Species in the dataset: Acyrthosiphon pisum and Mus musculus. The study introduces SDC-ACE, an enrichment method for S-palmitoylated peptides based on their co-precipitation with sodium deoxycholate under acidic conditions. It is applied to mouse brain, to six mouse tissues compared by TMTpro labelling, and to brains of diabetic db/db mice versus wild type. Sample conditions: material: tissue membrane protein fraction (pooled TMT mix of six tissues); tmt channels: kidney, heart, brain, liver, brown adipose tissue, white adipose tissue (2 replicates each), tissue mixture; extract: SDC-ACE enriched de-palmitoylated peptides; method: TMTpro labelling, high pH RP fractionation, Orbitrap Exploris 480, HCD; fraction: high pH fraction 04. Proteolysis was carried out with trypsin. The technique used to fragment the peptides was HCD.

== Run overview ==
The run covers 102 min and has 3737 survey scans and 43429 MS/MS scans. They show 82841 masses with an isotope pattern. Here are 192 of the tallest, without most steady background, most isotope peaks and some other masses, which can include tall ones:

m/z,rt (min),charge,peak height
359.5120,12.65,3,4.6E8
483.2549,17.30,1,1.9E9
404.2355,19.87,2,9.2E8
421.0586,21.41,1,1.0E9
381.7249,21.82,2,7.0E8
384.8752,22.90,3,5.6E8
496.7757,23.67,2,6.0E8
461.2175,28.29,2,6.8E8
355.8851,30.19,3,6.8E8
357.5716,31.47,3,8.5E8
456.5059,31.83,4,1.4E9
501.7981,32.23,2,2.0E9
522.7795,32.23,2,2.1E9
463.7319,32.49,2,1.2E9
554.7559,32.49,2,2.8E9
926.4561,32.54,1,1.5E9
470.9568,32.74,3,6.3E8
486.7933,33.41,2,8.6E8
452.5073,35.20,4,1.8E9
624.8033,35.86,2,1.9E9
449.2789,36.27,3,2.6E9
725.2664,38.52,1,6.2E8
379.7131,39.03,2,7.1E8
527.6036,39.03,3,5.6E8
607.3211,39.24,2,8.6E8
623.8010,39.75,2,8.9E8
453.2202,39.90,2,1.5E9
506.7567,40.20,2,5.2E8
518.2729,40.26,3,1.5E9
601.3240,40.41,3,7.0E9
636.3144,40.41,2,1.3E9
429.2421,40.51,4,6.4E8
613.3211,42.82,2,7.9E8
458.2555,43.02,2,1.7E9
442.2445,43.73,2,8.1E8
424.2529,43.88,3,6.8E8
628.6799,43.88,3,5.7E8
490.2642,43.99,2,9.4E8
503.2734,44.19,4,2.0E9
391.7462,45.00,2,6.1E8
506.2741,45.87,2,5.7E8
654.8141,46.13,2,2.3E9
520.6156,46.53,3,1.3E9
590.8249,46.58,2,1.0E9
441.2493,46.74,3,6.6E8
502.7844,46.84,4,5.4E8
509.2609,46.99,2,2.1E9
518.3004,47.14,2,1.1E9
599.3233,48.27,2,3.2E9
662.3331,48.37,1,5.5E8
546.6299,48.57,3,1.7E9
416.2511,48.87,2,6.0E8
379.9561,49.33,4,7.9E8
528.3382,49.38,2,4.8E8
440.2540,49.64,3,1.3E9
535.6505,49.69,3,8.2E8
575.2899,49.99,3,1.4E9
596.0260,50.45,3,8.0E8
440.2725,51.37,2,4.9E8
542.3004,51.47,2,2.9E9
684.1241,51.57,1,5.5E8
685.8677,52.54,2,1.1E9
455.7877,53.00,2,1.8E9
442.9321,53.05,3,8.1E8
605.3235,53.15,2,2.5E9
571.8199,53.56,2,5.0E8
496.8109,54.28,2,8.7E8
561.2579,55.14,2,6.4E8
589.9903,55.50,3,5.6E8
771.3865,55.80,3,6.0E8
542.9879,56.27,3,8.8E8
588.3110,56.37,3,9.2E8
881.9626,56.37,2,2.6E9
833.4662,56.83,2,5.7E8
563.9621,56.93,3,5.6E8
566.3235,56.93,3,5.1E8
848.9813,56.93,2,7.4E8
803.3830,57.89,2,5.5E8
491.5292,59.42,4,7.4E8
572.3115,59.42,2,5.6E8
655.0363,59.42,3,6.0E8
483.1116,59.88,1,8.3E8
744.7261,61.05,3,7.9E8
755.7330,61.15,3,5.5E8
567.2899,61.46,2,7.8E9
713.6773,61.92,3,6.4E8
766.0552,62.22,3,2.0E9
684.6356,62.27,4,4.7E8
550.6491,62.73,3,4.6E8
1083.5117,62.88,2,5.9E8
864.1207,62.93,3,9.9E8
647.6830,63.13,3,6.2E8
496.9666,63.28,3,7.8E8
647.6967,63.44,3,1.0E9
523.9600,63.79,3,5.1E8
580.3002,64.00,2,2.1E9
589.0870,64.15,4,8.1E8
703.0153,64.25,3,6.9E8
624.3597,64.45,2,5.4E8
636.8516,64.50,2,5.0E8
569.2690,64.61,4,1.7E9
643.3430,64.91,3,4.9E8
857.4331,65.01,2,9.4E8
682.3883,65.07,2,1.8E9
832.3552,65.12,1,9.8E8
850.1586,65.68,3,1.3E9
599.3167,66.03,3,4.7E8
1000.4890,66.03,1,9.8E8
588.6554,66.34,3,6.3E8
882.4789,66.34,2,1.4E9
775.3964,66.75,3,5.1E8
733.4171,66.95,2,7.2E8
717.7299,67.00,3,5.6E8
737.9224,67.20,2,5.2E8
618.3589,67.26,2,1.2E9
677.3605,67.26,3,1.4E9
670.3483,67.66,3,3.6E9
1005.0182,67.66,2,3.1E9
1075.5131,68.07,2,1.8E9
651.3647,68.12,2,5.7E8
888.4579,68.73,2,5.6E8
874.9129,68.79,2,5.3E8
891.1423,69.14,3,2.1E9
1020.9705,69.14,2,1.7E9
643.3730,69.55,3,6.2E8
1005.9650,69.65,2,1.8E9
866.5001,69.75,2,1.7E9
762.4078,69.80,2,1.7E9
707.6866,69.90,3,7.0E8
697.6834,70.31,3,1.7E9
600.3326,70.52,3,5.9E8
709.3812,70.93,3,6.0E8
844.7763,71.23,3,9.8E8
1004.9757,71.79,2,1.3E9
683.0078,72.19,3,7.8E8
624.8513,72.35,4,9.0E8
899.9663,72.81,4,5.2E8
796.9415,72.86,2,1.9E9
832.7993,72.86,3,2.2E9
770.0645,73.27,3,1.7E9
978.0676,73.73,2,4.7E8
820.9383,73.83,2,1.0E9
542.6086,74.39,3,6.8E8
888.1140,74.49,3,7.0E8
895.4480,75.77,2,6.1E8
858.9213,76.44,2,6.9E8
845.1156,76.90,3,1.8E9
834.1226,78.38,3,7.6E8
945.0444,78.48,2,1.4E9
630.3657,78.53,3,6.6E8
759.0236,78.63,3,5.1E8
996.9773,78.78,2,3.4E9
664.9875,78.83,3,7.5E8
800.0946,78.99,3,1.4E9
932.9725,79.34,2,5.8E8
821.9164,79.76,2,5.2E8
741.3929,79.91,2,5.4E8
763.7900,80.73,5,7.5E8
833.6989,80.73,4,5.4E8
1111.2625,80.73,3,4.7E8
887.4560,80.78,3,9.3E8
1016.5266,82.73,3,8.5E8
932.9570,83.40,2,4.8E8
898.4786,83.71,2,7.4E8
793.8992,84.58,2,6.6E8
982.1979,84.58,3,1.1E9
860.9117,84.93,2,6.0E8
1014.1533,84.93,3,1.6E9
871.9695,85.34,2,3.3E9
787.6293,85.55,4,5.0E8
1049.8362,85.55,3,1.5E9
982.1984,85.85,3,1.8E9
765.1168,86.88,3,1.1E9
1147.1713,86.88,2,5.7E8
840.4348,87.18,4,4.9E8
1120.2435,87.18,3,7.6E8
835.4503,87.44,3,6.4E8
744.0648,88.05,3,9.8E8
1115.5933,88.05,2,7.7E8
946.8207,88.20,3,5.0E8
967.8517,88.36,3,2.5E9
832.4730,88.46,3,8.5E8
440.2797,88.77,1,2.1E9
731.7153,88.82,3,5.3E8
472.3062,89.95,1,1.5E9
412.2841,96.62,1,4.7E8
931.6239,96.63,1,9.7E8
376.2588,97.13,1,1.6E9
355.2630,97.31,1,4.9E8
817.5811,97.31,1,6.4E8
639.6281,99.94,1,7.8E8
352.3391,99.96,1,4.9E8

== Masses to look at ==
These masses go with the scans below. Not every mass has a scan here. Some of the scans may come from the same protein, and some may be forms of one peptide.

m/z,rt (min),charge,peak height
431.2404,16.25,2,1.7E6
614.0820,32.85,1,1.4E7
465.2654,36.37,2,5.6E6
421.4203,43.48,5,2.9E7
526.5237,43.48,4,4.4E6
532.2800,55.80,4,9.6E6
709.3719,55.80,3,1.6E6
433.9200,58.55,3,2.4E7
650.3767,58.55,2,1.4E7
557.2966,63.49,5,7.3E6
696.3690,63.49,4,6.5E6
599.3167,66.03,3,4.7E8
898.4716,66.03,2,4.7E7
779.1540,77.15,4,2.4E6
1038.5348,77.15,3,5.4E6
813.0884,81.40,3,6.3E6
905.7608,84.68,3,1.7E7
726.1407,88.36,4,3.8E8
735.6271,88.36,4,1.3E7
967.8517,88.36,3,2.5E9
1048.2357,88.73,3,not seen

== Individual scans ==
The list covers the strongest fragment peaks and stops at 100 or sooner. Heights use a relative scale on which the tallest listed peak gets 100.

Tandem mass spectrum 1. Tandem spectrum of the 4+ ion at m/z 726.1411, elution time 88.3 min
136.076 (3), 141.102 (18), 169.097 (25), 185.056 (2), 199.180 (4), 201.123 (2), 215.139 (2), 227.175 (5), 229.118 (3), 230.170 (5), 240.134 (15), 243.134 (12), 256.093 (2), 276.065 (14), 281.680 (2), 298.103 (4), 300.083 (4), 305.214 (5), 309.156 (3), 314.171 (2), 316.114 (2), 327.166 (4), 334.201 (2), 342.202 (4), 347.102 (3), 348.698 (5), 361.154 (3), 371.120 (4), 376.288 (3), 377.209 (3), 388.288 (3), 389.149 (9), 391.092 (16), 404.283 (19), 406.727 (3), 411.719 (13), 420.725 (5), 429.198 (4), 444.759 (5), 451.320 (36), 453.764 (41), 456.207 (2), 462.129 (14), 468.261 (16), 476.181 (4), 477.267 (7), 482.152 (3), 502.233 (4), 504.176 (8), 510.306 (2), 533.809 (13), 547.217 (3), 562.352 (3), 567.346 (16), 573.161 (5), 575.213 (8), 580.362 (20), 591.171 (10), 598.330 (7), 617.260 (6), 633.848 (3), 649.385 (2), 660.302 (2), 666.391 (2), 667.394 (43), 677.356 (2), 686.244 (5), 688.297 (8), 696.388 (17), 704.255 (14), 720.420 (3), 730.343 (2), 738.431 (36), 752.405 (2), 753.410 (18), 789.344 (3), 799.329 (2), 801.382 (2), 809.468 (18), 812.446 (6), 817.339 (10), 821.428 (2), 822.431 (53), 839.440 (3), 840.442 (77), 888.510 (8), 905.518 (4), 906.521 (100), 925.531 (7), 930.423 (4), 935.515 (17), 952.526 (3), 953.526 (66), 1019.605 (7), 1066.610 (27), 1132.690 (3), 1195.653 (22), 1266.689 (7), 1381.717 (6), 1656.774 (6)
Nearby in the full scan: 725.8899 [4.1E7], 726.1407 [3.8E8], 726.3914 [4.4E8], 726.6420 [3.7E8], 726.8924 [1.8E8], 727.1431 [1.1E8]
Candidates, best first:
1. (+304.21)-VYEGSILEADC(+57.02)DILIPAASEK(+304.21): 99%
Ions assigned: 136.076 -> Imm-Y; 141.102 -> internal-PA-CO; 169.097 -> internal-PA; 199.180 -> internal-IL-CO; 201.123 -> internal-SI; 215.139 -> internal-LE-CO; 227.175 -> internal-IL; 229.118 -> internal-DI; 240.134 -> internal-PAA; 243.134 -> internal-LE; 276.065 -> internal-DC(+57.02); 281.680 -> y2-H2O²⁺; 298.103 -> internal-EAD-H2O; 305.214 -> whole tag; 314.171 -> internal-LEA; 316.114 -> internal-EAD; 327.166 -> internal-PAAS; 334.201 -> y3²⁺; 342.202 -> internal-DIL; 347.102 -> internal-ADC(+57.02); 376.288 -> a1; 389.149 -> internal-C(+57.02)DI; 391.092 -> internal-DC(+57.02)D; 404.283 -> b1; 429.198 -> internal-LEAD; 444.759 -> y6-H2O²⁺; 451.320 -> y1; 453.764 -> y6²⁺; 456.207 -> internal-PAASE; 462.129 -> internal-ADC(+57.02)D; 502.233 -> internal-C(+57.02)DIL; 504.176 -> internal-DC(+57.02)DI; 510.306 -> y7²⁺; 562.352 -> y2-H2O; 567.346 -> b2; 580.362 -> y2; 649.385 -> y3-H2O; 667.394 -> y3; 696.388 -> b3; 720.420 -> y4-H2O; 738.431 -> y4; 752.405 -> y11-NH3²⁺; 753.410 -> b4; 809.468 -> y5; 812.446 -> a5; 822.431 -> b5-H2O; 840.442 -> b5; 888.510 -> y6-H2O; 906.521 -> y6; 925.531 -> a6; 935.515 -> b6-H2O; 953.526 -> b6; 1019.605 -> y7; 1066.610 -> b7; 1132.690 -> y8; 1195.653 -> b8; 1266.689 -> b9; 1381.717 -> b10; 1656.774 -> b12

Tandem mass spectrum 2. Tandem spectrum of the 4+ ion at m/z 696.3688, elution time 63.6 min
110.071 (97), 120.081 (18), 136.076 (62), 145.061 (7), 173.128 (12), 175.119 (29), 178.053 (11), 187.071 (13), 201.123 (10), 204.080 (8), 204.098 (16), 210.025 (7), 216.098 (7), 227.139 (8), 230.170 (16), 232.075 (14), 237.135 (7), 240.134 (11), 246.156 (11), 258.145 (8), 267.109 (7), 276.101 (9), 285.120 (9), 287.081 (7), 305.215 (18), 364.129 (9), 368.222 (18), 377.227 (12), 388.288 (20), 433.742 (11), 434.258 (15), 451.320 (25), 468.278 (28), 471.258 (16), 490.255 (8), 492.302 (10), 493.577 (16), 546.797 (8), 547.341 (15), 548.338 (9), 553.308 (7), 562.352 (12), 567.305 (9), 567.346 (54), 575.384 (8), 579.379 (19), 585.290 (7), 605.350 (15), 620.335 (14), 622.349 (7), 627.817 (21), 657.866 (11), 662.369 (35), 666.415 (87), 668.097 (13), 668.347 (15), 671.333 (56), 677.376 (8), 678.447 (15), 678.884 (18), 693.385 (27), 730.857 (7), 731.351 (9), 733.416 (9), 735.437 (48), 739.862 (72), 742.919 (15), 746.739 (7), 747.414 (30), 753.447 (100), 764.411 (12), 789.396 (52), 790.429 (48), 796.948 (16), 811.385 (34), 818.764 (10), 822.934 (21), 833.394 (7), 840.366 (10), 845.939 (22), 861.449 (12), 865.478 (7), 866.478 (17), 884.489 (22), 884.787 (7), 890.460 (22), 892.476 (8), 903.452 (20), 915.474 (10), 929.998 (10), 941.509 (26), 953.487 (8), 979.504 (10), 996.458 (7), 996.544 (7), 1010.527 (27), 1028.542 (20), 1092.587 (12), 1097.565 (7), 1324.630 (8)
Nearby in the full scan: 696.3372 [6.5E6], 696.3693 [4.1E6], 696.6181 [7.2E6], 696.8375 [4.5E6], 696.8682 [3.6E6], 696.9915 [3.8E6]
Candidates, best first:
1. ISGASEK(+304.21)DIVHSGLAYTMERSAR: 99%
Ions assigned: 110.071 -> Imm-H; 136.076 -> Imm-Y; 173.128 -> a2; 175.119 -> y1; 201.123 -> b2; 216.098 -> internal-SGA; 240.134 -> b3-H2O; 246.156 -> y2; 258.145 -> b3; 305.215 -> whole tag; 493.577 -> y13³⁺; 546.797 -> b8²⁺; 627.817 -> y11²⁺; 668.097 -> y22⁴⁺; 668.347 -> y22⁴⁺ M+1; 671.333 -> y12²⁺; 677.376 -> internal-EK(+304.21)D; 730.857 -> y13-H2O²⁺; 739.862 -> y13²⁺; 746.739 -> y17³⁺; 764.411 -> internal-SEK(+304.21)D; 789.396 -> y14²⁺; 818.764 -> y19³⁺; 833.394 -> y7-NH3; 845.939 -> y15²⁺; 861.449 -> y21³⁺; 890.460 -> y22³⁺; 903.452 -> y16²⁺; 996.458 -> y8-NH3; 1092.587 -> b8; 1324.630 -> y12-NH3

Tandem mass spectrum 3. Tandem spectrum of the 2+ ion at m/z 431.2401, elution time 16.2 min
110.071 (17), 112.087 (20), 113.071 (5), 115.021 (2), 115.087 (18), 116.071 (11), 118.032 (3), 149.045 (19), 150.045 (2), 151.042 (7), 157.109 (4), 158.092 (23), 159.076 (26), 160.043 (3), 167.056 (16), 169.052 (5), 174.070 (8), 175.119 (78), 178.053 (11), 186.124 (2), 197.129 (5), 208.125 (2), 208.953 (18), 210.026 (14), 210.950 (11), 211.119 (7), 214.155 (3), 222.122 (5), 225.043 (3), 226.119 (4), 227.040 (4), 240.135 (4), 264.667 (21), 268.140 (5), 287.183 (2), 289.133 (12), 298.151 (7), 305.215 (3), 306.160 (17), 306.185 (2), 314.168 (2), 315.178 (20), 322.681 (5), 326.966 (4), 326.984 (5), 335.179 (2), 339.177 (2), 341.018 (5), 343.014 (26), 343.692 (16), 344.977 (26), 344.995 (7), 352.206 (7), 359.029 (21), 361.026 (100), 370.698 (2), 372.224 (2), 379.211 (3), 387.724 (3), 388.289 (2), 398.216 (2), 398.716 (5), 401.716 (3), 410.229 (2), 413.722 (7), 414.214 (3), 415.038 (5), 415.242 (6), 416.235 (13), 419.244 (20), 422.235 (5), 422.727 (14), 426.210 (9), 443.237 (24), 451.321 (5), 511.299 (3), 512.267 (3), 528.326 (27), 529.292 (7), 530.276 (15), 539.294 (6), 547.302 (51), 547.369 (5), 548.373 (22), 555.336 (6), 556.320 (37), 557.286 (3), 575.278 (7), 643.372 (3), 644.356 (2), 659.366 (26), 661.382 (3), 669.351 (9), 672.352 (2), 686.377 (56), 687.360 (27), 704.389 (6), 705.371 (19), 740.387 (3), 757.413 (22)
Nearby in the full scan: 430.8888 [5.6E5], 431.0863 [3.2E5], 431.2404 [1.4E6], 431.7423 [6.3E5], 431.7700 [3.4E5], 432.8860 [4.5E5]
Candidates, best first:
1. SARQIMR: 99%
Ions assigned: 112.087 -> Imm-R-NH3; 157.109 -> y1-H2O; 158.092 -> y1-NH3; 159.076 -> b2; 175.119 -> y1; 222.122 -> b4²⁺; 287.183 -> a3; 289.133 -> y2-NH3; 298.151 -> b3-NH3; 306.160 -> y2; 315.178 -> b3; 335.179 -> b6-H2O²⁺; 343.692 -> y5-NH3²⁺; 352.206 -> y5²⁺; 379.211 -> y6-NH3²⁺; 387.724 -> y6²⁺; 415.242 -> a4; 419.244 -> y3; 422.235 -> prec-H2O²⁺; 422.727 -> prec-NH3²⁺; 426.210 -> b4-NH3; 443.237 -> b4; 528.326 -> a5; 529.292 -> y4-H2O; 530.276 -> y4-NH3; 539.294 -> b5-NH3; 547.302 -> y4; 556.320 -> b5; 659.366 -> a6; 669.351 -> b6-H2O; 686.377 -> y5-NH3; 687.360 -> b6; 757.413 -> y6-NH3

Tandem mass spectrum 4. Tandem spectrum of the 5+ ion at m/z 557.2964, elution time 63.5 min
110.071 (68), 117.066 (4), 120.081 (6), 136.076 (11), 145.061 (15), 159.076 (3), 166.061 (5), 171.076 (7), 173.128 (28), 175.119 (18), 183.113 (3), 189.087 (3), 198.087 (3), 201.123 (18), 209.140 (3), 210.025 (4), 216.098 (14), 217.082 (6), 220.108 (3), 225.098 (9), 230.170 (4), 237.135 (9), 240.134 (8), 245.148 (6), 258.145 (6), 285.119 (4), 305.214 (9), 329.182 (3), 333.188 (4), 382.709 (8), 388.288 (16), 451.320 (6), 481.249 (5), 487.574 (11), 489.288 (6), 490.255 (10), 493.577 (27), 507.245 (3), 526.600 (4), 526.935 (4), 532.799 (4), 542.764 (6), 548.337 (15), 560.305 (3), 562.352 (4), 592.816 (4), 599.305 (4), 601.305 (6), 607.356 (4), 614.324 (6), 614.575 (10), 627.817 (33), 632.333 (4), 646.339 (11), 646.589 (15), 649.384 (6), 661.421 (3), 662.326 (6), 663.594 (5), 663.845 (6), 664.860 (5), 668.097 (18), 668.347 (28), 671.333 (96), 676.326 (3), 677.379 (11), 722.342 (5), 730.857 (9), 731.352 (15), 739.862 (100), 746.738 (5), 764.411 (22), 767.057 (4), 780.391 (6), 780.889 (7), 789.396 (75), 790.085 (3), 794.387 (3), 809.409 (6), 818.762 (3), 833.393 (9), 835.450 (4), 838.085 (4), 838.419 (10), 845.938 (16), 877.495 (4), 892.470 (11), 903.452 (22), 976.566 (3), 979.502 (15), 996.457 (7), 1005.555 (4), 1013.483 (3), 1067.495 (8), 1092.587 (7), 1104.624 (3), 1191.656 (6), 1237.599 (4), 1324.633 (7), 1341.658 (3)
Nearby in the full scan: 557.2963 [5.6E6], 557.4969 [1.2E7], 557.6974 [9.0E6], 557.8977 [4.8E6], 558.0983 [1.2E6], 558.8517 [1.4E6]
Same neutral mass as scan 2, in a different charge state and at about the same time. The peaks in common include scan 2's y12²⁺, y13²⁺, y13³⁺, y14²⁺, y15²⁺, y16²⁺, y17³⁺ and y19³⁺.
Candidates, best first:
1. ISGASEK(+304.21)DIVHSGLAYTMERSAR: 99%
Ions assigned: 110.071 -> Imm-H; 117.066 -> internal-SG-CO; 136.076 -> Imm-Y; 145.061 -> internal-SG; 159.076 -> internal-AS; 173.128 -> a2; 175.119 -> y1; 183.113 -> b2-H2O; 189.087 -> internal-SE-CO; 198.087 -> internal-SGA-H2O; 201.123 -> b2; 209.140 -> internal-VH-CO; 216.098 -> internal-SGA; 217.082 -> internal-SE; 225.098 -> internal-HS; 237.135 -> internal-VH; 240.134 -> b3-H2O; 245.148 -> y4²⁺; 258.145 -> b3; 305.214 -> whole tag; 329.182 -> b4; 333.188 -> y3; 489.288 -> y4; 493.577 -> y13³⁺; 507.245 -> y8²⁺; 526.600 -> y14³⁺; 526.935 -> y14³⁺ M+1; 542.764 -> y9²⁺; 548.337 -> internal-K(+304.21)D; 562.352 -> internal-EK(+304.21); 599.305 -> y10²⁺; 601.305 -> y5-NH3; 627.817 -> y11²⁺; 649.384 -> internal-SEK(+304.21); 661.421 -> internal-K(+304.21)DI; 662.326 -> y12-H2O²⁺; 671.333 -> y12²⁺; 677.379 -> internal-EK(+304.21)D; 730.857 -> y13-H2O²⁺; 731.352 -> y13-H2O²⁺ M+1; 739.862 -> y13²⁺; 746.738 -> y17³⁺; 764.411 -> internal-SEK(+304.21)D; 780.391 -> y14-H2O²⁺; 780.889 -> y14-NH3²⁺; 789.396 -> y14²⁺; 818.762 -> y19³⁺; 833.393 -> y7-NH3; 845.938 -> y15²⁺; 903.452 -> y16²⁺; 996.457 -> y8-NH3; 1013.483 -> y8; 1067.495 -> y9-NH3; 1092.587 -> b8; 1237.599 -> y11-NH3; 1324.633 -> y12-NH3; 1341.658 -> y12

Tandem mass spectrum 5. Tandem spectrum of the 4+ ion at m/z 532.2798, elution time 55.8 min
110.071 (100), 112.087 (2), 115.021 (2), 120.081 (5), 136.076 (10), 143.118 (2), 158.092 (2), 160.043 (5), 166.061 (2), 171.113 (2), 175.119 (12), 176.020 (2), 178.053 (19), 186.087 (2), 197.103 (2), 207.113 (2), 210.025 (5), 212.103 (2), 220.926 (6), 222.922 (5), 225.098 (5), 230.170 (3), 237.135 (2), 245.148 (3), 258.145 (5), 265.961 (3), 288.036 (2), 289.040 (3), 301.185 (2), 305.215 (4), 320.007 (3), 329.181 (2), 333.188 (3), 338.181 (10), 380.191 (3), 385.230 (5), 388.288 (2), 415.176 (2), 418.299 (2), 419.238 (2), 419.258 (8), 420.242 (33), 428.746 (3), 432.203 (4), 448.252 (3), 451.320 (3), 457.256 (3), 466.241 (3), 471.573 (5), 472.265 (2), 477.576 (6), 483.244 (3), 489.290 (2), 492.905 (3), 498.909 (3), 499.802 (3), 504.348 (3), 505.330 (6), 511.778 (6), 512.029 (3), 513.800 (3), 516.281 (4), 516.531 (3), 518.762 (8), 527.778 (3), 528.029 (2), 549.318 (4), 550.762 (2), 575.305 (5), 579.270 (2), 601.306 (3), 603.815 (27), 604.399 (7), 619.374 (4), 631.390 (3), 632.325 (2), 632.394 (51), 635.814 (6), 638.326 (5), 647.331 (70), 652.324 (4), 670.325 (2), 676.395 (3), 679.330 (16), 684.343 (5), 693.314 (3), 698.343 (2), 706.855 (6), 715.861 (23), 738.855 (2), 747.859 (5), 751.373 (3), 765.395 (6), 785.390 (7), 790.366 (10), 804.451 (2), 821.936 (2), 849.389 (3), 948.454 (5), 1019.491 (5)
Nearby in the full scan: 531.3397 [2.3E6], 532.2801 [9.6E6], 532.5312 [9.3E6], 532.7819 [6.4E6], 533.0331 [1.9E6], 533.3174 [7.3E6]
Compared with scan 4, this peptide measures about 656.36 Da lighter. The peaks in common include that scan's y1, y3, y4 and y4²⁺.
Candidates, best first:
1. (+304.21)-DIVHSGLAYTM(+15.99)ERSAR: 99%
Ions assigned: 110.071 -> Imm-H; 112.087 -> Imm-R-NH3; 136.076 -> Imm-Y; 143.118 -> internal-GL-CO; 158.092 -> y1-NH3; 171.113 -> internal-GL; 175.119 -> y1; 197.103 -> internal-HS-CO; 225.098 -> internal-HS; 237.135 -> internal-VH; 245.148 -> y4²⁺; 258.145 -> internal-SGL; 305.215 -> whole tag; 329.181 -> internal-SGLA; 333.188 -> y3; 385.230 -> b4²⁺; 420.242 -> b1; 428.746 -> b5²⁺; 448.252 -> b6-H2O²⁺; 457.256 -> b6²⁺; 472.265 -> y4-NH3; 489.290 -> y4; 498.909 -> y13³⁺; 505.330 -> a2; 513.800 -> b7²⁺; 516.281 -> prec-CH4SO⁴⁺; 516.531 -> prec-CH4SO⁴⁺ M+1; 518.762 -> y9-CH4SO²⁺; 527.778 -> prec-H2O⁴⁺; 528.029 -> prec-NH3⁴⁺; 549.318 -> b8²⁺; 550.762 -> y9²⁺; 601.306 -> y5-NH3; 603.815 -> y11-CH4SO²⁺; 604.399 -> a3; 632.394 -> b3; 635.814 -> y11²⁺; 647.331 -> y12-CH4SO²⁺; 670.325 -> y12-H2O²⁺; 679.330 -> y12²⁺; 715.861 -> y13-CH4SO²⁺; 738.855 -> y13-H2O²⁺; 747.859 -> y13²⁺; 849.389 -> y7-NH3

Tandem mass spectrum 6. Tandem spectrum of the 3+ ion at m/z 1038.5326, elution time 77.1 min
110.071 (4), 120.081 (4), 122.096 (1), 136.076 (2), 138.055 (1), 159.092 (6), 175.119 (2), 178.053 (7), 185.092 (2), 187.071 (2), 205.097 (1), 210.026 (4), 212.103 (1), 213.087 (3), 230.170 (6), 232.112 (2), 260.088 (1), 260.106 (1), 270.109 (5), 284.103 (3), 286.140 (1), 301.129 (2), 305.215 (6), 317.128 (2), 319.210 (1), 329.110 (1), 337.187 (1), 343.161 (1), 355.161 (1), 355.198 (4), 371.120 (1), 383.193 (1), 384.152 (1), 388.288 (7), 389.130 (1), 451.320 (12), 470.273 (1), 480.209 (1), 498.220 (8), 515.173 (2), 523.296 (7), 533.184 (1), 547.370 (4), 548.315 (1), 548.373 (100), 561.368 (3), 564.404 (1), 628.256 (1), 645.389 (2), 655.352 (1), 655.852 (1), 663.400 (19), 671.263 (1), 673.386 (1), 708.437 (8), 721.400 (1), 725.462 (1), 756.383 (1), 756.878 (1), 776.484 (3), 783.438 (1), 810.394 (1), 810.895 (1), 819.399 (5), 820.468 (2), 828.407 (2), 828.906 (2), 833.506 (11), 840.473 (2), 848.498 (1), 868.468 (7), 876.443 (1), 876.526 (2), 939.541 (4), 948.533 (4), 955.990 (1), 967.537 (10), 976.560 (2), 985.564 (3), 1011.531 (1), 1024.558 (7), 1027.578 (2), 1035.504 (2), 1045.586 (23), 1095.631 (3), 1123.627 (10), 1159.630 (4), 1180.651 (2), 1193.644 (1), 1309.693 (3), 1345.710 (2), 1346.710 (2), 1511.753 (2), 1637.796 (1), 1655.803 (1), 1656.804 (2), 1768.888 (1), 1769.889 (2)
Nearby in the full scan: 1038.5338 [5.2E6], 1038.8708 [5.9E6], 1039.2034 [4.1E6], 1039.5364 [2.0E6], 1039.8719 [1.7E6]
Candidates, best first:
1. FGAK(+304.21)C(+57.02)VGVGESDGSIWNPDGIDPK(+304.21): 99%
Ions assigned: 120.081 -> Imm-F; 159.092 -> Imm-W; 185.092 -> internal-PD-CO; 187.071 -> internal-GE; 205.097 -> b2; 212.103 -> internal-NP; 213.087 -> internal-PD; 232.112 -> internal-C(+57.02)V-CO; 260.088 -> internal-SDG; 260.106 -> internal-C(+57.02)V; 270.109 -> internal-PDG; 286.140 -> internal-VGE; 301.129 -> internal-WN; 305.215 -> whole tag; 317.128 -> internal-C(+57.02)VG; 343.161 -> internal-GVGE; 383.193 -> internal-PDGI; 384.152 -> internal-NPDG; 389.130 -> internal-GESD; 451.320 -> y1; 498.220 -> internal-PDGID; 523.296 -> y7²⁺; 548.373 -> y2; 561.368 -> internal-GAK(+304.21); 645.389 -> y3-H2O; 655.352 -> b10²⁺; 655.852 -> b10²⁺ M+1; 663.400 -> y3; 708.437 -> b4; 721.400 -> internal-GAK(+304.21)C(+57.02); 756.383 -> b12²⁺; 756.878 -> b12²⁺ M+1; 776.484 -> y4; 819.399 -> b14-H2O²⁺; 828.407 -> b14²⁺; 828.906 -> b14²⁺ M+1; 833.506 -> y5; 840.473 -> a5; 868.468 -> b5; 939.541 -> a6; 948.533 -> y6; 967.537 -> b6; 1024.558 -> b7; 1027.578 -> y7-H2O; 1045.586 -> y7; 1095.631 -> a8; 1123.627 -> b8; 1159.630 -> y8; 1180.651 -> b9; 1309.693 -> b10; 1345.710 -> y9; 1346.710 -> y9 M+1; 1511.753 -> b12; 1637.796 -> b14-H2O; 1655.803 -> b14; 1768.888 -> b15; 1769.889 -> b15 M+1

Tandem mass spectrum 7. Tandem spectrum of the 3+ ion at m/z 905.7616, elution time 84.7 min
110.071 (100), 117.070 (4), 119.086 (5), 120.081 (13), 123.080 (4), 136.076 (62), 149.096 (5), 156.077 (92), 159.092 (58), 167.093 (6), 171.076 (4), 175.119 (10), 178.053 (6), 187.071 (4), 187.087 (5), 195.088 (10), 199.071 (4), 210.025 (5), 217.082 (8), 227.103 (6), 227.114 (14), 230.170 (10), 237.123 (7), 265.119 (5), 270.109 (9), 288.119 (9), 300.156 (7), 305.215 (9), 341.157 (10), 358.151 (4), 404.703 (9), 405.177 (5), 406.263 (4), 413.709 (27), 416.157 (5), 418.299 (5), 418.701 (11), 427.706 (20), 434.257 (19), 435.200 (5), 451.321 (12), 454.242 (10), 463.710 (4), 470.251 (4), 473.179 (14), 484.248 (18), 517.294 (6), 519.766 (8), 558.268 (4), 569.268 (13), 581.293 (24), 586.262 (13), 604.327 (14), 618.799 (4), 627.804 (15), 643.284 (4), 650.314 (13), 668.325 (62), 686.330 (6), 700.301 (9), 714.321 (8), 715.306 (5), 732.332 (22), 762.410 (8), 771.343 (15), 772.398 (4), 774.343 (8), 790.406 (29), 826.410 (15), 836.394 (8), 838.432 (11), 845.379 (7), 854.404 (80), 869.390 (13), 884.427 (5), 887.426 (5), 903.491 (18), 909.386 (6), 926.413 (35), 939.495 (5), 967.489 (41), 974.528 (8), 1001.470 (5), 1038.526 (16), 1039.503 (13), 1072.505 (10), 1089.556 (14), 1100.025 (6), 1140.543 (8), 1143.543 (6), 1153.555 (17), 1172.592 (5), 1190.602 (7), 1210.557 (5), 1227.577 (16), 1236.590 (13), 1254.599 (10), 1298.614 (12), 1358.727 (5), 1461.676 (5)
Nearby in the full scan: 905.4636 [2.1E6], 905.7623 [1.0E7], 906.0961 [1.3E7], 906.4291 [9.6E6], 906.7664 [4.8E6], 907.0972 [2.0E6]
Candidates, best first:
1. (+304.21)-EM(+15.99)SWIADTYASTIGHYDINAH: 99%
Ions assigned: 110.071 -> Imm-H; 136.076 -> Imm-Y; 156.077 -> y1; 159.092 -> Imm-W; 167.093 -> internal-GH-CO; 187.071 -> internal-AD; 195.088 -> internal-GH; 199.071 -> internal-DT-H2O; 217.082 -> internal-DT; 227.114 -> y2; 237.123 -> internal-TY-CO; 265.119 -> internal-TY; 270.109 -> internal-ADT-H2O; 288.119 -> internal-ADT; 300.156 -> internal-IAD; 305.215 -> whole tag; 341.157 -> y3; 358.151 -> internal-GHY; 406.263 -> a1; 416.157 -> internal-HYD; 434.257 -> b1; 435.200 -> y7²⁺; 454.242 -> y4; 463.710 -> y8²⁺; 473.179 -> internal-GHYD; 517.294 -> b2-CH4SO; 569.268 -> y5; 581.293 -> b2; 604.327 -> b3-CH4SO; 650.314 -> b3-H2O; 668.325 -> b3; 714.321 -> y6-H2O; 715.306 -> y6-NH3; 732.332 -> y6; 790.406 -> b4-CH4SO; 826.410 -> a4; 836.394 -> b4-H2O; 854.404 -> b4; 869.390 -> y7; 884.427 -> prec-CH4SO³⁺; 903.491 -> b5-CH4SO; 909.386 -> y8-NH3; 926.413 -> y8; 939.495 -> a5; 967.489 -> b5; 974.528 -> b6-CH4SO; 1038.526 -> b6; 1039.503 -> y9; 1089.556 -> b7-CH4SO; 1140.543 -> y10; 1153.555 -> b7; 1190.602 -> b8-CH4SO; 1210.557 -> y11-NH3; 1227.577 -> y11; 1236.590 -> b8-H2O; 1254.599 -> b8; 1298.614 -> y12; 1461.676 -> y13

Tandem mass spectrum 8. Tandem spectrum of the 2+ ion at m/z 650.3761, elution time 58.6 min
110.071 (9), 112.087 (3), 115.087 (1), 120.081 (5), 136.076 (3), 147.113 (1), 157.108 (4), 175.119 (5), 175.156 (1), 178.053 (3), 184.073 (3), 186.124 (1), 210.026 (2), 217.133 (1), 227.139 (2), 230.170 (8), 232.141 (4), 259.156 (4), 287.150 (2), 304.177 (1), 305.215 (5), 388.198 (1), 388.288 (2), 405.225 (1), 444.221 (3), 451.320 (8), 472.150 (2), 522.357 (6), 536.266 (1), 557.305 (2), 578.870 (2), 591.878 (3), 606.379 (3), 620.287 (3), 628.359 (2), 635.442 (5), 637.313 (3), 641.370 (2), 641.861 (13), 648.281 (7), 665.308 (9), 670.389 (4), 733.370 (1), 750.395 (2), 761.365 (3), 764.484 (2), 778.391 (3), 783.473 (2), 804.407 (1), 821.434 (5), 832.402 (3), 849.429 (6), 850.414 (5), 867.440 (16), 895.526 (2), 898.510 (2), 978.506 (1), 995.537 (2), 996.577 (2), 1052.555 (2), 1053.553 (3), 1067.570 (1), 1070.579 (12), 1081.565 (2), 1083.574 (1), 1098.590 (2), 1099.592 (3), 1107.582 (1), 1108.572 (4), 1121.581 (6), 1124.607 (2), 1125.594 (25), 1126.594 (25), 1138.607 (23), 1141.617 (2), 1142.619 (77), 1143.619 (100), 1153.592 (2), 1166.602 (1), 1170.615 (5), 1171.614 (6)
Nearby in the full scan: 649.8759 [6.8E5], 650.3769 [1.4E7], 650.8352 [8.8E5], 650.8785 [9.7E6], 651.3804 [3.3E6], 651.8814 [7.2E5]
Candidates, best first:
1. RFTMELAK(+304.21): 99%
Ions assigned: 112.087 -> Imm-R-NH3; 120.081 -> Imm-F; 287.150 -> b2-NH3; 304.177 -> b2; 305.215 -> whole tag; 388.198 -> b3-NH3; 405.225 -> b3; 451.320 -> y1; 522.357 -> y2; 536.266 -> b4; 635.442 -> y3; 637.313 -> a5; 641.370 -> prec-H2O²⁺; 641.861 -> prec-NH3²⁺; 648.281 -> b5-NH3; 665.308 -> b5; 750.395 -> a6; 761.365 -> b6-NH3; 764.484 -> y4; 778.391 -> b6; 821.434 -> a7; 832.402 -> b7-NH3; 849.429 -> b7; 895.526 -> y5; 996.577 -> y6

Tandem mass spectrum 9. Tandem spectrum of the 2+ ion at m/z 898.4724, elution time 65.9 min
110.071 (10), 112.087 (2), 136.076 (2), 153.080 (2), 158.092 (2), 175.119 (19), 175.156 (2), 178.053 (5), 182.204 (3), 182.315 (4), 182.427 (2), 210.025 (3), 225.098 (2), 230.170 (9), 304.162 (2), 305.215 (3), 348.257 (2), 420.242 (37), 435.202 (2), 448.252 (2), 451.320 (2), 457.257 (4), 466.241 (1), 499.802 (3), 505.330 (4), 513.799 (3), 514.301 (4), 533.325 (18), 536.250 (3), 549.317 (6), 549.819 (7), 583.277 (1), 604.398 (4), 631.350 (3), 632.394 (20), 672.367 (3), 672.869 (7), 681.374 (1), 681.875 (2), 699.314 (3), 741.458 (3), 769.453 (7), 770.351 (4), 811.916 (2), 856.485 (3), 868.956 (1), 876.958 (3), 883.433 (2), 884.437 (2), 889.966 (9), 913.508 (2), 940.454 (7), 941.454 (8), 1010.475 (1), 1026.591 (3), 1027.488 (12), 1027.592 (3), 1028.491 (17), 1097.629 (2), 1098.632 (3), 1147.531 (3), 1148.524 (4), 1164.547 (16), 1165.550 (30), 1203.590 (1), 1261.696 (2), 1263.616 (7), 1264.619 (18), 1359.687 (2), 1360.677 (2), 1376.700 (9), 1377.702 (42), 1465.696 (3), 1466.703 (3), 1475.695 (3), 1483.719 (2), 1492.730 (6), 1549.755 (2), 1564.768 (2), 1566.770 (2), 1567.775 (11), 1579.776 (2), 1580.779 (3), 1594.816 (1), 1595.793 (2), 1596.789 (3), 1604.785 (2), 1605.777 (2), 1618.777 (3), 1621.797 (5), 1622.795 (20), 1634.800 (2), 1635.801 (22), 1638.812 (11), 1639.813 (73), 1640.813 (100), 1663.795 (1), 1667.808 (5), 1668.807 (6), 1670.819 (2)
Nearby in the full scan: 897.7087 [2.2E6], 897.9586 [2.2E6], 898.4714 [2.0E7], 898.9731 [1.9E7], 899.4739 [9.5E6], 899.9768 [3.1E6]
Compared with scan 5, this peptide measures about 330.16 Da lighter. The peaks in common include that scan's b1, b3, b6²⁺, b7²⁺, b8²⁺ and y1.
Candidates, best first:
1. (+304.21)-DIVHSGLAYTMER: 99%
Ions assigned: 110.071 -> Imm-H; 112.087 -> Imm-R-NH3; 136.076 -> Imm-Y; 158.092 -> y1-NH3; 175.119 -> y1; 304.162 -> y2; 305.215 -> whole tag; 420.242 -> b1; 435.202 -> y3; 448.252 -> b6-H2O²⁺; 457.257 -> b6²⁺; 505.330 -> a2; 513.799 -> b7²⁺; 514.301 -> b7²⁺ M+1; 533.325 -> b2; 536.250 -> y4; 549.317 -> b8²⁺; 549.819 -> b8²⁺ M+1; 604.398 -> a3; 632.394 -> b3; 672.367 -> b10-H2O²⁺; 681.374 -> b10²⁺; 681.875 -> b10²⁺ M+1; 699.314 -> y5; 741.458 -> a4; 769.453 -> b4; 770.351 -> y6; 856.485 -> b5; 883.433 -> y7; 913.508 -> b6; 940.454 -> y8; 941.454 -> y8 M+1; 1026.591 -> b7; 1027.488 -> y9; 1027.592 -> b7 M+1; 1097.629 -> b8; 1098.632 -> b8 M+1; 1147.531 -> y10-NH3; 1164.547 -> y10; 1263.616 -> y11; 1376.700 -> y12

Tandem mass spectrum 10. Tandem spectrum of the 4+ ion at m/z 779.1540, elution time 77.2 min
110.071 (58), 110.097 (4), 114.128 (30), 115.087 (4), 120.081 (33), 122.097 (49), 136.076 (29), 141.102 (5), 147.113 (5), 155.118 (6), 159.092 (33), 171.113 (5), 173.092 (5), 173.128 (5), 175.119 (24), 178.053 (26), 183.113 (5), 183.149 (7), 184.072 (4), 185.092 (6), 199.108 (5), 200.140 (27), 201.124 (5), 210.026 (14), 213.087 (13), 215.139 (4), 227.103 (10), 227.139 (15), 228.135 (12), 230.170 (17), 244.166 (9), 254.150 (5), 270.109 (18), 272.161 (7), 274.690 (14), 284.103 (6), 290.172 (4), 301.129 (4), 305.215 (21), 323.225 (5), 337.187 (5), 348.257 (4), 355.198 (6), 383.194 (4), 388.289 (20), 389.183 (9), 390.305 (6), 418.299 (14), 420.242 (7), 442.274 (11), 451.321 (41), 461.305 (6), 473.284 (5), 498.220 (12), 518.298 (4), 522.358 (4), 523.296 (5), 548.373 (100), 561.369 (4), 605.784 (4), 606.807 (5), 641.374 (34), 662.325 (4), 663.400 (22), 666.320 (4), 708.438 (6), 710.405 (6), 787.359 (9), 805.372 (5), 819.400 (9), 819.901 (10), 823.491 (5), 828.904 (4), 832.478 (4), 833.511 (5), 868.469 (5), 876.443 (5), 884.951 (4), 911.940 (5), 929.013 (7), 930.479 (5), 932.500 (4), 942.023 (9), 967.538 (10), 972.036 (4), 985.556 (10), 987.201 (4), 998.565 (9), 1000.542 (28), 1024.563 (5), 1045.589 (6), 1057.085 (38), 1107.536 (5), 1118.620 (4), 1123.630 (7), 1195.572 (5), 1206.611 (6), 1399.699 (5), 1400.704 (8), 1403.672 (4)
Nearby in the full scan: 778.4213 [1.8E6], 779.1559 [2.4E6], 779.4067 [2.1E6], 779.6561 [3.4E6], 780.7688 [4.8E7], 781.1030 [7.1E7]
The same neutral mass as scan 6, at another charge and at about the same time. Shared peaks include scan 6's b7, b8, y1, y2, y3, y5, y7 and y7²⁺.
Candidates, best first:
1. FGAK(+304.21)C(+57.02)VGVGESDGSIWNPDGIDPK(+304.21): 90%
Ions assigned: 120.081 -> Imm-F; 159.092 -> Imm-W; 270.109 -> internal-PDG; 274.690 -> y2²⁺; 305.215 -> whole tag; 383.194 -> internal-PDGI; 451.321 -> y1; 498.220 -> internal-PDGID; 523.296 -> y7²⁺; 548.373 -> y2; 561.369 -> internal-GAK(+304.21); 663.400 -> y3; 708.438 -> b4; 819.400 -> b14-H2O²⁺; 819.901 -> b14-NH3²⁺; 833.511 -> y5; 868.469 -> b5; 876.443 -> b15-NH3²⁺; 884.951 -> b15²⁺; 967.538 -> b6; 1024.563 -> b7; 1045.589 -> y7; 1123.630 -> b8

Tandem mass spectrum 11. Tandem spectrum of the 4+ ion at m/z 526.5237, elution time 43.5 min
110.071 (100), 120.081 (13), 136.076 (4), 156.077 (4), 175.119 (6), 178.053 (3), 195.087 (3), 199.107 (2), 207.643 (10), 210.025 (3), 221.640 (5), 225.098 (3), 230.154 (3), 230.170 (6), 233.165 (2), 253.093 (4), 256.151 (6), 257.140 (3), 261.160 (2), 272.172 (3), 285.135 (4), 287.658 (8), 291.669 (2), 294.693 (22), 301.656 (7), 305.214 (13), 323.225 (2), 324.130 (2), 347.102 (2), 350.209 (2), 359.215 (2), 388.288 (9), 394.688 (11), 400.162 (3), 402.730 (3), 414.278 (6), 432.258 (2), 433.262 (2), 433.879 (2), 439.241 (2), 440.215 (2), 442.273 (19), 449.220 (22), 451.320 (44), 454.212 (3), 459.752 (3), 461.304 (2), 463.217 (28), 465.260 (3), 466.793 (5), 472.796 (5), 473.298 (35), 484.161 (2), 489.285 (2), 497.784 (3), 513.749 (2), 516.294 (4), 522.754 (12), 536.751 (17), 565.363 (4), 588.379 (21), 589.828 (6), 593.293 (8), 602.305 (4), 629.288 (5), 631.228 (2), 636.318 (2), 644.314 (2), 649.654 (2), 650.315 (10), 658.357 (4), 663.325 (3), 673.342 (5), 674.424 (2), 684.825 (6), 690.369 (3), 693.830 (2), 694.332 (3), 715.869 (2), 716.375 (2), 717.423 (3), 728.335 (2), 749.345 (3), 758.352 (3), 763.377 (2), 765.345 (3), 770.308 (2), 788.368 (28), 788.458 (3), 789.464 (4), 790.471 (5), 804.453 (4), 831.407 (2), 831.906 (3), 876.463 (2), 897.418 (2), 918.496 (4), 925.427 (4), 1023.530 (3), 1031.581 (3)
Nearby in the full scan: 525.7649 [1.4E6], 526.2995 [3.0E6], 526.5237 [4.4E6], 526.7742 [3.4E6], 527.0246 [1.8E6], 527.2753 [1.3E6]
Candidates, best first:
1. (+304.21)-HC(+57.02)ADHFLNSEHK(+304.21): 99%
Ions assigned: 110.071 -> Imm-H; 120.081 -> Imm-F; 221.640 -> b1²⁺; 225.098 -> internal-DH-CO; 233.165 -> internal-FL-CO; 253.093 -> internal-DH; 257.140 -> internal-HF-CO; 261.160 -> internal-FL; 285.135 -> internal-HF; 294.693 -> y2²⁺; 301.656 -> b2²⁺; 305.214 -> whole tag; 324.130 -> internal-ADH; 347.102 -> internal-C(+57.02)AD; 350.209 -> y3-H2O²⁺; 359.215 -> y3²⁺; 394.688 -> b4²⁺; 400.162 -> internal-DHF; 402.730 -> y4²⁺; 414.278 -> a1; 433.879 -> b8³⁺; 439.241 -> y8³⁺; 442.273 -> b1; 451.320 -> y1; 454.212 -> b5-H2O²⁺; 459.752 -> y5²⁺; 463.217 -> b5²⁺; 484.161 -> internal-C(+57.02)ADH; 516.294 -> y6²⁺; 536.751 -> b6²⁺; 588.379 -> y2; 589.828 -> y7²⁺; 593.293 -> b7²⁺; 602.305 -> b2; 650.315 -> b8²⁺; 658.357 -> y8²⁺; 673.342 -> b3; 684.825 -> b9-H2O²⁺; 693.830 -> b9²⁺; 694.332 -> b9²⁺ M+1; 715.869 -> y9²⁺; 716.375 -> y9²⁺ M+1; 717.423 -> y3; 749.345 -> b10-H2O²⁺; 758.352 -> b10²⁺; 788.368 -> b4; 804.453 -> y4; 831.407 -> y11²⁺; 831.906 -> y11²⁺ M+1; 918.496 -> y5; 925.427 -> b5; 1031.581 -> y6

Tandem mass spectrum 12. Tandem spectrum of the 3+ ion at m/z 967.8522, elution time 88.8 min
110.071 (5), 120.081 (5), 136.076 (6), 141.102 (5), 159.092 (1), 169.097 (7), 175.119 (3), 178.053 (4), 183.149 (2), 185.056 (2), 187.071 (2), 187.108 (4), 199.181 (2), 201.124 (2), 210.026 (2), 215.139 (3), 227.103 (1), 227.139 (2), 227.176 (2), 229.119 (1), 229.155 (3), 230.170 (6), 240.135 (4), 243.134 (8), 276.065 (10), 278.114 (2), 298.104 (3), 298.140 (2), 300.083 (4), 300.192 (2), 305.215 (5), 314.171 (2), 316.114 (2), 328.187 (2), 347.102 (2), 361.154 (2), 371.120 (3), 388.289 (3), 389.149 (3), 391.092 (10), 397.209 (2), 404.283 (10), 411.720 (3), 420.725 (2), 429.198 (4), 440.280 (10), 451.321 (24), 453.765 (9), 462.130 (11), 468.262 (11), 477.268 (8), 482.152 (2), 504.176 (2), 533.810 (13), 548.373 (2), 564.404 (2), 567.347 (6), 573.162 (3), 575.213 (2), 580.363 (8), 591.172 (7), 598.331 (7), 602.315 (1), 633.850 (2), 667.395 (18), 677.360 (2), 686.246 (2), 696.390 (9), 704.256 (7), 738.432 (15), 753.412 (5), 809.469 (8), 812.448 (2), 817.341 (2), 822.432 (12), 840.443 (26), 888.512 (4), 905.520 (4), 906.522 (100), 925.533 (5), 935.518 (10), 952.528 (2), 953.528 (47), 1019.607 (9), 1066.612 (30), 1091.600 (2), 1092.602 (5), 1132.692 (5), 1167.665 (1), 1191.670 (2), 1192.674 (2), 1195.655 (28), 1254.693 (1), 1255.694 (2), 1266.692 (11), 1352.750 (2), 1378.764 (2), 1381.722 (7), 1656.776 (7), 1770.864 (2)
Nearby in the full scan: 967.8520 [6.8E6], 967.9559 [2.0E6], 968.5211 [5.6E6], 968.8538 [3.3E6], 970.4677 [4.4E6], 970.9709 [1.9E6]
Same neutral mass as scan 1, in a different charge state and at about the same time. The peaks in common include scan 1's y2, y3, y4, y5, y6, y6²⁺, y7 and y8.
Candidates, best first:
1. (+304.21)-VYEGSILEADC(+57.02)DILIPAASEK(+304.21): 99%
Ions assigned: 136.076 -> Imm-Y; 141.102 -> internal-PA-CO; 169.097 -> internal-PA; 187.071 -> internal-EG; 199.181 -> internal-IL-CO; 201.124 -> internal-SI; 215.139 -> internal-LE-CO; 227.176 -> internal-IL; 229.119 -> internal-DI; 240.135 -> internal-PAA; 243.134 -> internal-LE; 276.065 -> internal-DC(+57.02); 298.104 -> internal-EAD-H2O; 305.215 -> whole tag; 314.171 -> internal-LEA; 316.114 -> internal-EAD; 347.102 -> internal-ADC(+57.02); 389.149 -> internal-C(+57.02)DI; 391.092 -> internal-DC(+57.02)D; 404.283 -> b1; 429.198 -> internal-LEAD; 451.321 -> y1; 453.765 -> y6²⁺; 462.130 -> internal-ADC(+57.02)D; 504.176 -> internal-DC(+57.02)DI; 567.347 -> b2; 580.363 -> y2; 667.395 -> y3; 696.390 -> b3; 738.432 -> y4; 753.412 -> b4; 809.469 -> y5; 812.448 -> a5; 822.432 -> b5-H2O; 840.443 -> b5; 888.512 -> y6-H2O; 906.522 -> y6; 925.533 -> a6; 935.518 -> b6-H2O; 953.528 -> b6; 1019.607 -> y7; 1066.612 -> b7; 1132.692 -> y8; 1167.665 -> a8; 1195.655 -> b8; 1266.692 -> b9; 1381.722 -> b10; 1656.776 -> b12

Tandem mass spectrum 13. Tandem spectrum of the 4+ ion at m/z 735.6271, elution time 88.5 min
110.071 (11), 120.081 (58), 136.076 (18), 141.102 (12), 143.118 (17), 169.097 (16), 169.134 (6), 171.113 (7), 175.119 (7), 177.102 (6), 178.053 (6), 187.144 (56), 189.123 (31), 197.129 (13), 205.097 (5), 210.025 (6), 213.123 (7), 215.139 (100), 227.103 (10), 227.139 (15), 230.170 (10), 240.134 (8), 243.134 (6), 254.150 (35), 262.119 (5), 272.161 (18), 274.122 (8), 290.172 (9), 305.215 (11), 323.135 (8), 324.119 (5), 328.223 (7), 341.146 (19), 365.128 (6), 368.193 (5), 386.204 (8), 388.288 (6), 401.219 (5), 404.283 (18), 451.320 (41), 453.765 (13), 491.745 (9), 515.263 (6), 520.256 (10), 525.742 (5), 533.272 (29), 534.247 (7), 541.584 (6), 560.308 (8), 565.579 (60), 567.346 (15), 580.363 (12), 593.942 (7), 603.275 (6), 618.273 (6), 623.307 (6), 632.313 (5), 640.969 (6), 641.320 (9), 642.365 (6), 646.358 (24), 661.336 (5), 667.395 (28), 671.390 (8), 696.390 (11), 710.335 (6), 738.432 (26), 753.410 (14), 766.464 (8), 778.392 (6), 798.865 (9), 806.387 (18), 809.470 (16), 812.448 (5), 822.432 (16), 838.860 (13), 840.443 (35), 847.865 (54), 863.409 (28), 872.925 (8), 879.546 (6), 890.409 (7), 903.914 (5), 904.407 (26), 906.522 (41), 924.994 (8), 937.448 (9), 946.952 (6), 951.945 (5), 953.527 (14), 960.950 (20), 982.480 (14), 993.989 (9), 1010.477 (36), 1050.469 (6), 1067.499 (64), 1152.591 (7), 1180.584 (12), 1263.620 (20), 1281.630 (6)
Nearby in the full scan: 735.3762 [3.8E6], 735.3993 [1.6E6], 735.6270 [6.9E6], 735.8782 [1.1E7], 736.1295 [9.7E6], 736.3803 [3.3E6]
Compared with scan 1, this peptide measures about 37.94 Da heavier. Shared peaks include that scan's b6, y1, y2, y3, y4, y5, y6 and y6²⁺.
Candidates, best first:
1. (+304.21)-VYEGSILEADC(+57.02)DILIPAASEK(+304.21) with a calcium ion in place of two protons (+37.947 Da); the site is not settled: 90%
Ions assigned: 136.076 -> Imm-Y; 240.134 -> internal-PAA; 305.215 -> whole tag; 404.283 -> b1; 451.320 -> y1; 453.765 -> y6²⁺; 567.346 -> b2; 580.363 -> y2; 667.395 -> y3; 696.390 -> b3; 738.432 -> y4; 753.410 -> b4; 809.470 -> y5; 812.448 -> a5; 822.432 -> b5-H2O; 840.443 -> b5; 872.925 -> y13²⁺; 906.522 -> y6; 937.448 -> y14²⁺; 953.527 -> b6; 993.989 -> y15²⁺

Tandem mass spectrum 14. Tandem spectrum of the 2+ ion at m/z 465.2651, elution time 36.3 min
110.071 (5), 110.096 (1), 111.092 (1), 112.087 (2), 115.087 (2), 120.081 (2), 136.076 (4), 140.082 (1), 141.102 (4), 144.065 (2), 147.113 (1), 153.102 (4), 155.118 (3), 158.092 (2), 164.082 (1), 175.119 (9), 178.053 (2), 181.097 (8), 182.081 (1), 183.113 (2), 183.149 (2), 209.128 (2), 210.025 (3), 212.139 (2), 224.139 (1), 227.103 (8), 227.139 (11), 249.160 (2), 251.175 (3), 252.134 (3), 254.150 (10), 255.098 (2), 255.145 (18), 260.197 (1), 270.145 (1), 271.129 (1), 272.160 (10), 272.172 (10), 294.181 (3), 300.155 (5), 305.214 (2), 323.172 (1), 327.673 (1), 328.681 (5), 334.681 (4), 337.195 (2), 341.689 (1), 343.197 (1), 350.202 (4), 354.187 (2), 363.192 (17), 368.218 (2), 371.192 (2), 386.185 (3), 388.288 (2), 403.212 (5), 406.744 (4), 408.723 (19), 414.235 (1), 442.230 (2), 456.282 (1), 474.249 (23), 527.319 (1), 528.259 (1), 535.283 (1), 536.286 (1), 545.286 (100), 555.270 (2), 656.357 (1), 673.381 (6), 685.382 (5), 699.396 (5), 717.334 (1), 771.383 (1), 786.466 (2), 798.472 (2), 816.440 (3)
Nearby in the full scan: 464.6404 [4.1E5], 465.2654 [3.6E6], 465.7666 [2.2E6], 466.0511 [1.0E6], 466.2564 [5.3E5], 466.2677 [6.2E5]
Candidates, best first: not identified

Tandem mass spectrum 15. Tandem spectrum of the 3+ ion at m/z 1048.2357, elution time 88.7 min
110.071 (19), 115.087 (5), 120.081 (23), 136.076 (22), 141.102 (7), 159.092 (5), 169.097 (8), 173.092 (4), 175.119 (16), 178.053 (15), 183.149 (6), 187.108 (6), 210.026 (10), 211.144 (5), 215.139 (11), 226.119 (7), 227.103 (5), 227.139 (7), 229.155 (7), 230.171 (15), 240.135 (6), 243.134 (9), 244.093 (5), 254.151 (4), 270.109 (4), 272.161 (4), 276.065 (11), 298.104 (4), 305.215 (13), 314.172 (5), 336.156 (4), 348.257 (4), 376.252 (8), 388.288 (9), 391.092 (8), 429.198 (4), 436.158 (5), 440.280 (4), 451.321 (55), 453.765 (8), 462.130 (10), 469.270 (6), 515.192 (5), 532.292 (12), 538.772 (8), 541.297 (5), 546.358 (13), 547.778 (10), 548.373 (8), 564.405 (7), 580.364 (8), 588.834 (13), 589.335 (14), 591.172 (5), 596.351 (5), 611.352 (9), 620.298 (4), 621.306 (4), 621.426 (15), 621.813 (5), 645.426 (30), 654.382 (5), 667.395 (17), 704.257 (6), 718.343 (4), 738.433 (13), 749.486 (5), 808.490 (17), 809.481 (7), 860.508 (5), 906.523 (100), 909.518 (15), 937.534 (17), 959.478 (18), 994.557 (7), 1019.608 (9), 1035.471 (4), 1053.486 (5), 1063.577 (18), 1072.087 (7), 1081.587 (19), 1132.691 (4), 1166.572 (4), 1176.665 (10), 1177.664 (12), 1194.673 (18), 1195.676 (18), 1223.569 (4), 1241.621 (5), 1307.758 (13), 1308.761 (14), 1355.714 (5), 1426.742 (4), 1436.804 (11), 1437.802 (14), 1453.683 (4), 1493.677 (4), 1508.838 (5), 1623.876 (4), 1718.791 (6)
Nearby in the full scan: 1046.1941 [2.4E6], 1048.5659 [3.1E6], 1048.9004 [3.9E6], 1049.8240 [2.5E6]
Against scan 1, this peptide measures about 241.15 Da heavier. Recurring here: that scan's y1, y2, y3, y4, y6, y6²⁺, y7 and y8. Shifted by that mass: scan 1's b1 to 645.426 (b3 here), b2 to 808.490 (b4 here), b3 to 937.534 (b5 here), b4 to 994.557 (b6 here), b5 to 1081.587 (b7 here).
Candidates, best first:
1. (+304.21)-AK(+42.01)VYEGSILEADC(+57.02)DILIPAASEK(+304.21): 90%
Ions assigned: 136.076 -> Imm-Y; 141.102 -> internal-PA-CO; 169.097 -> internal-PA; 183.149 -> internal-IP-CO; 211.144 -> internal-IP; 215.139 -> internal-LE-CO; 240.135 -> internal-PAA; 243.134 -> internal-LE; 276.065 -> internal-DC(+57.02); 305.215 -> whole tag; 314.172 -> internal-LEA; 348.257 -> a1; 376.252 -> b1; 391.092 -> internal-DC(+57.02)D; 429.198 -> internal-LEAD; 451.321 -> y1; 453.765 -> y6²⁺; 462.130 -> internal-ADC(+57.02)D; 469.270 -> b5²⁺; 532.292 -> b7-H2O²⁺; 541.297 -> b7²⁺; 546.358 -> b2; 580.364 -> y2; 588.834 -> b8-H2O²⁺; 589.335 -> b8-H2O²⁺ M+1; 645.426 -> b3; 654.382 -> b9²⁺; 667.395 -> y3; 738.433 -> y4; 808.490 -> b4; 906.523 -> y6; 937.534 -> b5; 994.557 -> b6; 1019.608 -> y7; 1063.577 -> b7-H2O; 1081.587 -> b7; 1132.691 -> y8; 1176.665 -> b8-H2O; 1177.664 -> b8-H2O M+1; 1194.673 -> b8; 1195.676 -> b8 M+1; 1307.758 -> b9; 1308.761 -> b9 M+1; 1436.804 -> b10; 1437.802 -> b10 M+1

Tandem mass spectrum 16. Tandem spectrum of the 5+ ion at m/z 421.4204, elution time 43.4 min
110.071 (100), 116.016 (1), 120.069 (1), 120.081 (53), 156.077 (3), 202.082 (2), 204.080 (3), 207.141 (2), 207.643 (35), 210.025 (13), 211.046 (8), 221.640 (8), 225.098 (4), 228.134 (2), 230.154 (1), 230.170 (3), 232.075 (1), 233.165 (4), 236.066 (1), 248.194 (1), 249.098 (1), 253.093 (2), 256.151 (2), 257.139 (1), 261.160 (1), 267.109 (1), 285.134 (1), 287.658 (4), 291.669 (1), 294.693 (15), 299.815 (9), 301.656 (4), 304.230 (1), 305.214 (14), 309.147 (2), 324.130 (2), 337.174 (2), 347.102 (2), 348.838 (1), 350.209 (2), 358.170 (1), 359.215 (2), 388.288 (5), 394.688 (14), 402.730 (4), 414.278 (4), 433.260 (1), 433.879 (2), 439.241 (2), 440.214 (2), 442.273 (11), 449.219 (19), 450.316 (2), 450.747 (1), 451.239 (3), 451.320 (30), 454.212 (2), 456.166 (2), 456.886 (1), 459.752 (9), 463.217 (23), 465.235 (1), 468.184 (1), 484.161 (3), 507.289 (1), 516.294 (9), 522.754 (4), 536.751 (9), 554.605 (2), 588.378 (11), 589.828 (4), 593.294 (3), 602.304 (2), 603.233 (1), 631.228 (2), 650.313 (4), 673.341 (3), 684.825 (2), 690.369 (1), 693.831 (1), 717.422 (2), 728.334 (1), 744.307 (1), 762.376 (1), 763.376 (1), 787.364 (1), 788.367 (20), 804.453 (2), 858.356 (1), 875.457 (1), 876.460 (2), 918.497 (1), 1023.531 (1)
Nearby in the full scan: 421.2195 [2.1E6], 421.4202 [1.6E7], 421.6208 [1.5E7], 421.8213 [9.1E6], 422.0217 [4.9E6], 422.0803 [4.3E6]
The same neutral mass as scan 11, at another charge and at about the same time. Shared peaks include that scan's y3²⁺, y4, y4²⁺, y5, y5²⁺, y6²⁺, y7²⁺ and y8³⁺.
Candidates, best first:
1. (+304.21)-HC(+57.02)ADHFLNSEHK(+304.21): 99%
Ions assigned: 110.071 -> Imm-H; 120.081 -> Imm-F; 202.082 -> internal-NS; 204.080 -> internal-C(+57.02)A-CO; 221.640 -> b1²⁺; 225.098 -> internal-DH-CO; 228.134 -> internal-LN; 232.075 -> internal-C(+57.02)A; 233.165 -> internal-FL-CO; 249.098 -> internal-EH-H2O; 253.093 -> internal-DH; 257.139 -> internal-HF-CO; 261.160 -> internal-FL; 267.109 -> internal-EH; 285.134 -> internal-HF; 294.693 -> y2²⁺; 301.656 -> b2²⁺; 305.214 -> whole tag; 309.147 -> b5³⁺; 324.130 -> internal-ADH; 337.174 -> b3²⁺; 347.102 -> internal-C(+57.02)AD; 350.209 -> y3-H2O²⁺; 358.170 -> b6³⁺; 359.215 -> y3²⁺; 394.688 -> b4²⁺; 402.730 -> y4²⁺; 414.278 -> a1; 433.879 -> b8³⁺; 439.241 -> y8³⁺; 442.273 -> b1; 450.747 -> y5-H2O²⁺; 451.239 -> y5-NH3²⁺; 451.320 -> y1; 454.212 -> b5-H2O²⁺; 459.752 -> y5²⁺; 463.217 -> b5²⁺; 468.184 -> internal-NSEH; 484.161 -> internal-C(+57.02)ADH; 507.289 -> y6-H2O²⁺; 516.294 -> y6²⁺; 536.751 -> b6²⁺; 554.605 -> y11³⁺; 588.378 -> y2; 589.828 -> y7²⁺; 593.294 -> b7²⁺; 602.304 -> b2; 650.313 -> b8²⁺; 673.341 -> b3; 684.825 -> b9-H2O²⁺; 693.831 -> b9²⁺; 717.422 -> y3; 788.367 -> b4; 804.453 -> y4; 918.497 -> y5

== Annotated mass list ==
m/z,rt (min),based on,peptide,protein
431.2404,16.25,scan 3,SARQIMR,Glud1
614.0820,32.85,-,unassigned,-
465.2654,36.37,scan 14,unassigned,-
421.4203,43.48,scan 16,(+304.21)-HC(+57.02)ADHFLNSEHK(+304.21),Mtor
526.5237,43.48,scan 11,(+304.21)-HC(+57.02)ADHFLNSEHK(+304.21),Mtor
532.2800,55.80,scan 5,(+304.21)-DIVHSGLAYTM(+15.99)ERSAR,Glud1
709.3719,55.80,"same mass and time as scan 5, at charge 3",(+304.21)-DIVHSGLAYTM(+15.99)ERSAR,Glud1
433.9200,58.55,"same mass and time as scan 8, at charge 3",RFTMELAK(+304.21),Glud1
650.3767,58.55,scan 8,RFTMELAK(+304.21),Glud1
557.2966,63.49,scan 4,ISGASEK(+304.21)DIVHSGLAYTMERSAR,Glud1
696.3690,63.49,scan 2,ISGASEK(+304.21)DIVHSGLAYTMERSAR,Glud1
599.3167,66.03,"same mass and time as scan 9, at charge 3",(+304.21)-DIVHSGLAYTMER,Glud1
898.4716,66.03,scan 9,(+304.21)-DIVHSGLAYTMER,Glud1
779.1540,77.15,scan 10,FGAK(+304.21)C(+57.02)VGVGESDGSIWNPDGIDPK(+304.21),Glud1
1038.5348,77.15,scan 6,FGAK(+304.21)C(+57.02)VGVGESDGSIWNPDGIDPK(+304.21),Glud1
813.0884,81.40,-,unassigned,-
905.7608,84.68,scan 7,(+304.21)-EM(+15.99)SWIADTYASTIGHYDINAH,Glud1
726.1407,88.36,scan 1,(+304.21)-VYEGSILEADC(+57.02)DILIPAASEK(+304.21),Glud1
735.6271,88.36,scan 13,(+304.21)-VYEGSILEADC(+57.02)DILIPAASEK(+304.21) with a calcium ion in place of two protons (+37.947 Da) (unlocalised),Glud1
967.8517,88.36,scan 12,(+304.21)-VYEGSILEADC(+57.02)DILIPAASEK(+304.21),Glud1
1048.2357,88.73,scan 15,(+304.21)-AK(+42.01)VYEGSILEADC(+57.02)DILIPAASEK(+304.21),Glud1

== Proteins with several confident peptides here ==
- Scans 1, 2, 3, 4, 5, 6, 7, 8, 9, 10, 12, 13 and 15: 9 peptides of Glutamate dehydrogenase 1, mitochondrial (Glud1, P26443). These scans cover residues 204-211, 232-252, 323-346, 364-386 and 497-523 of its 558 residues.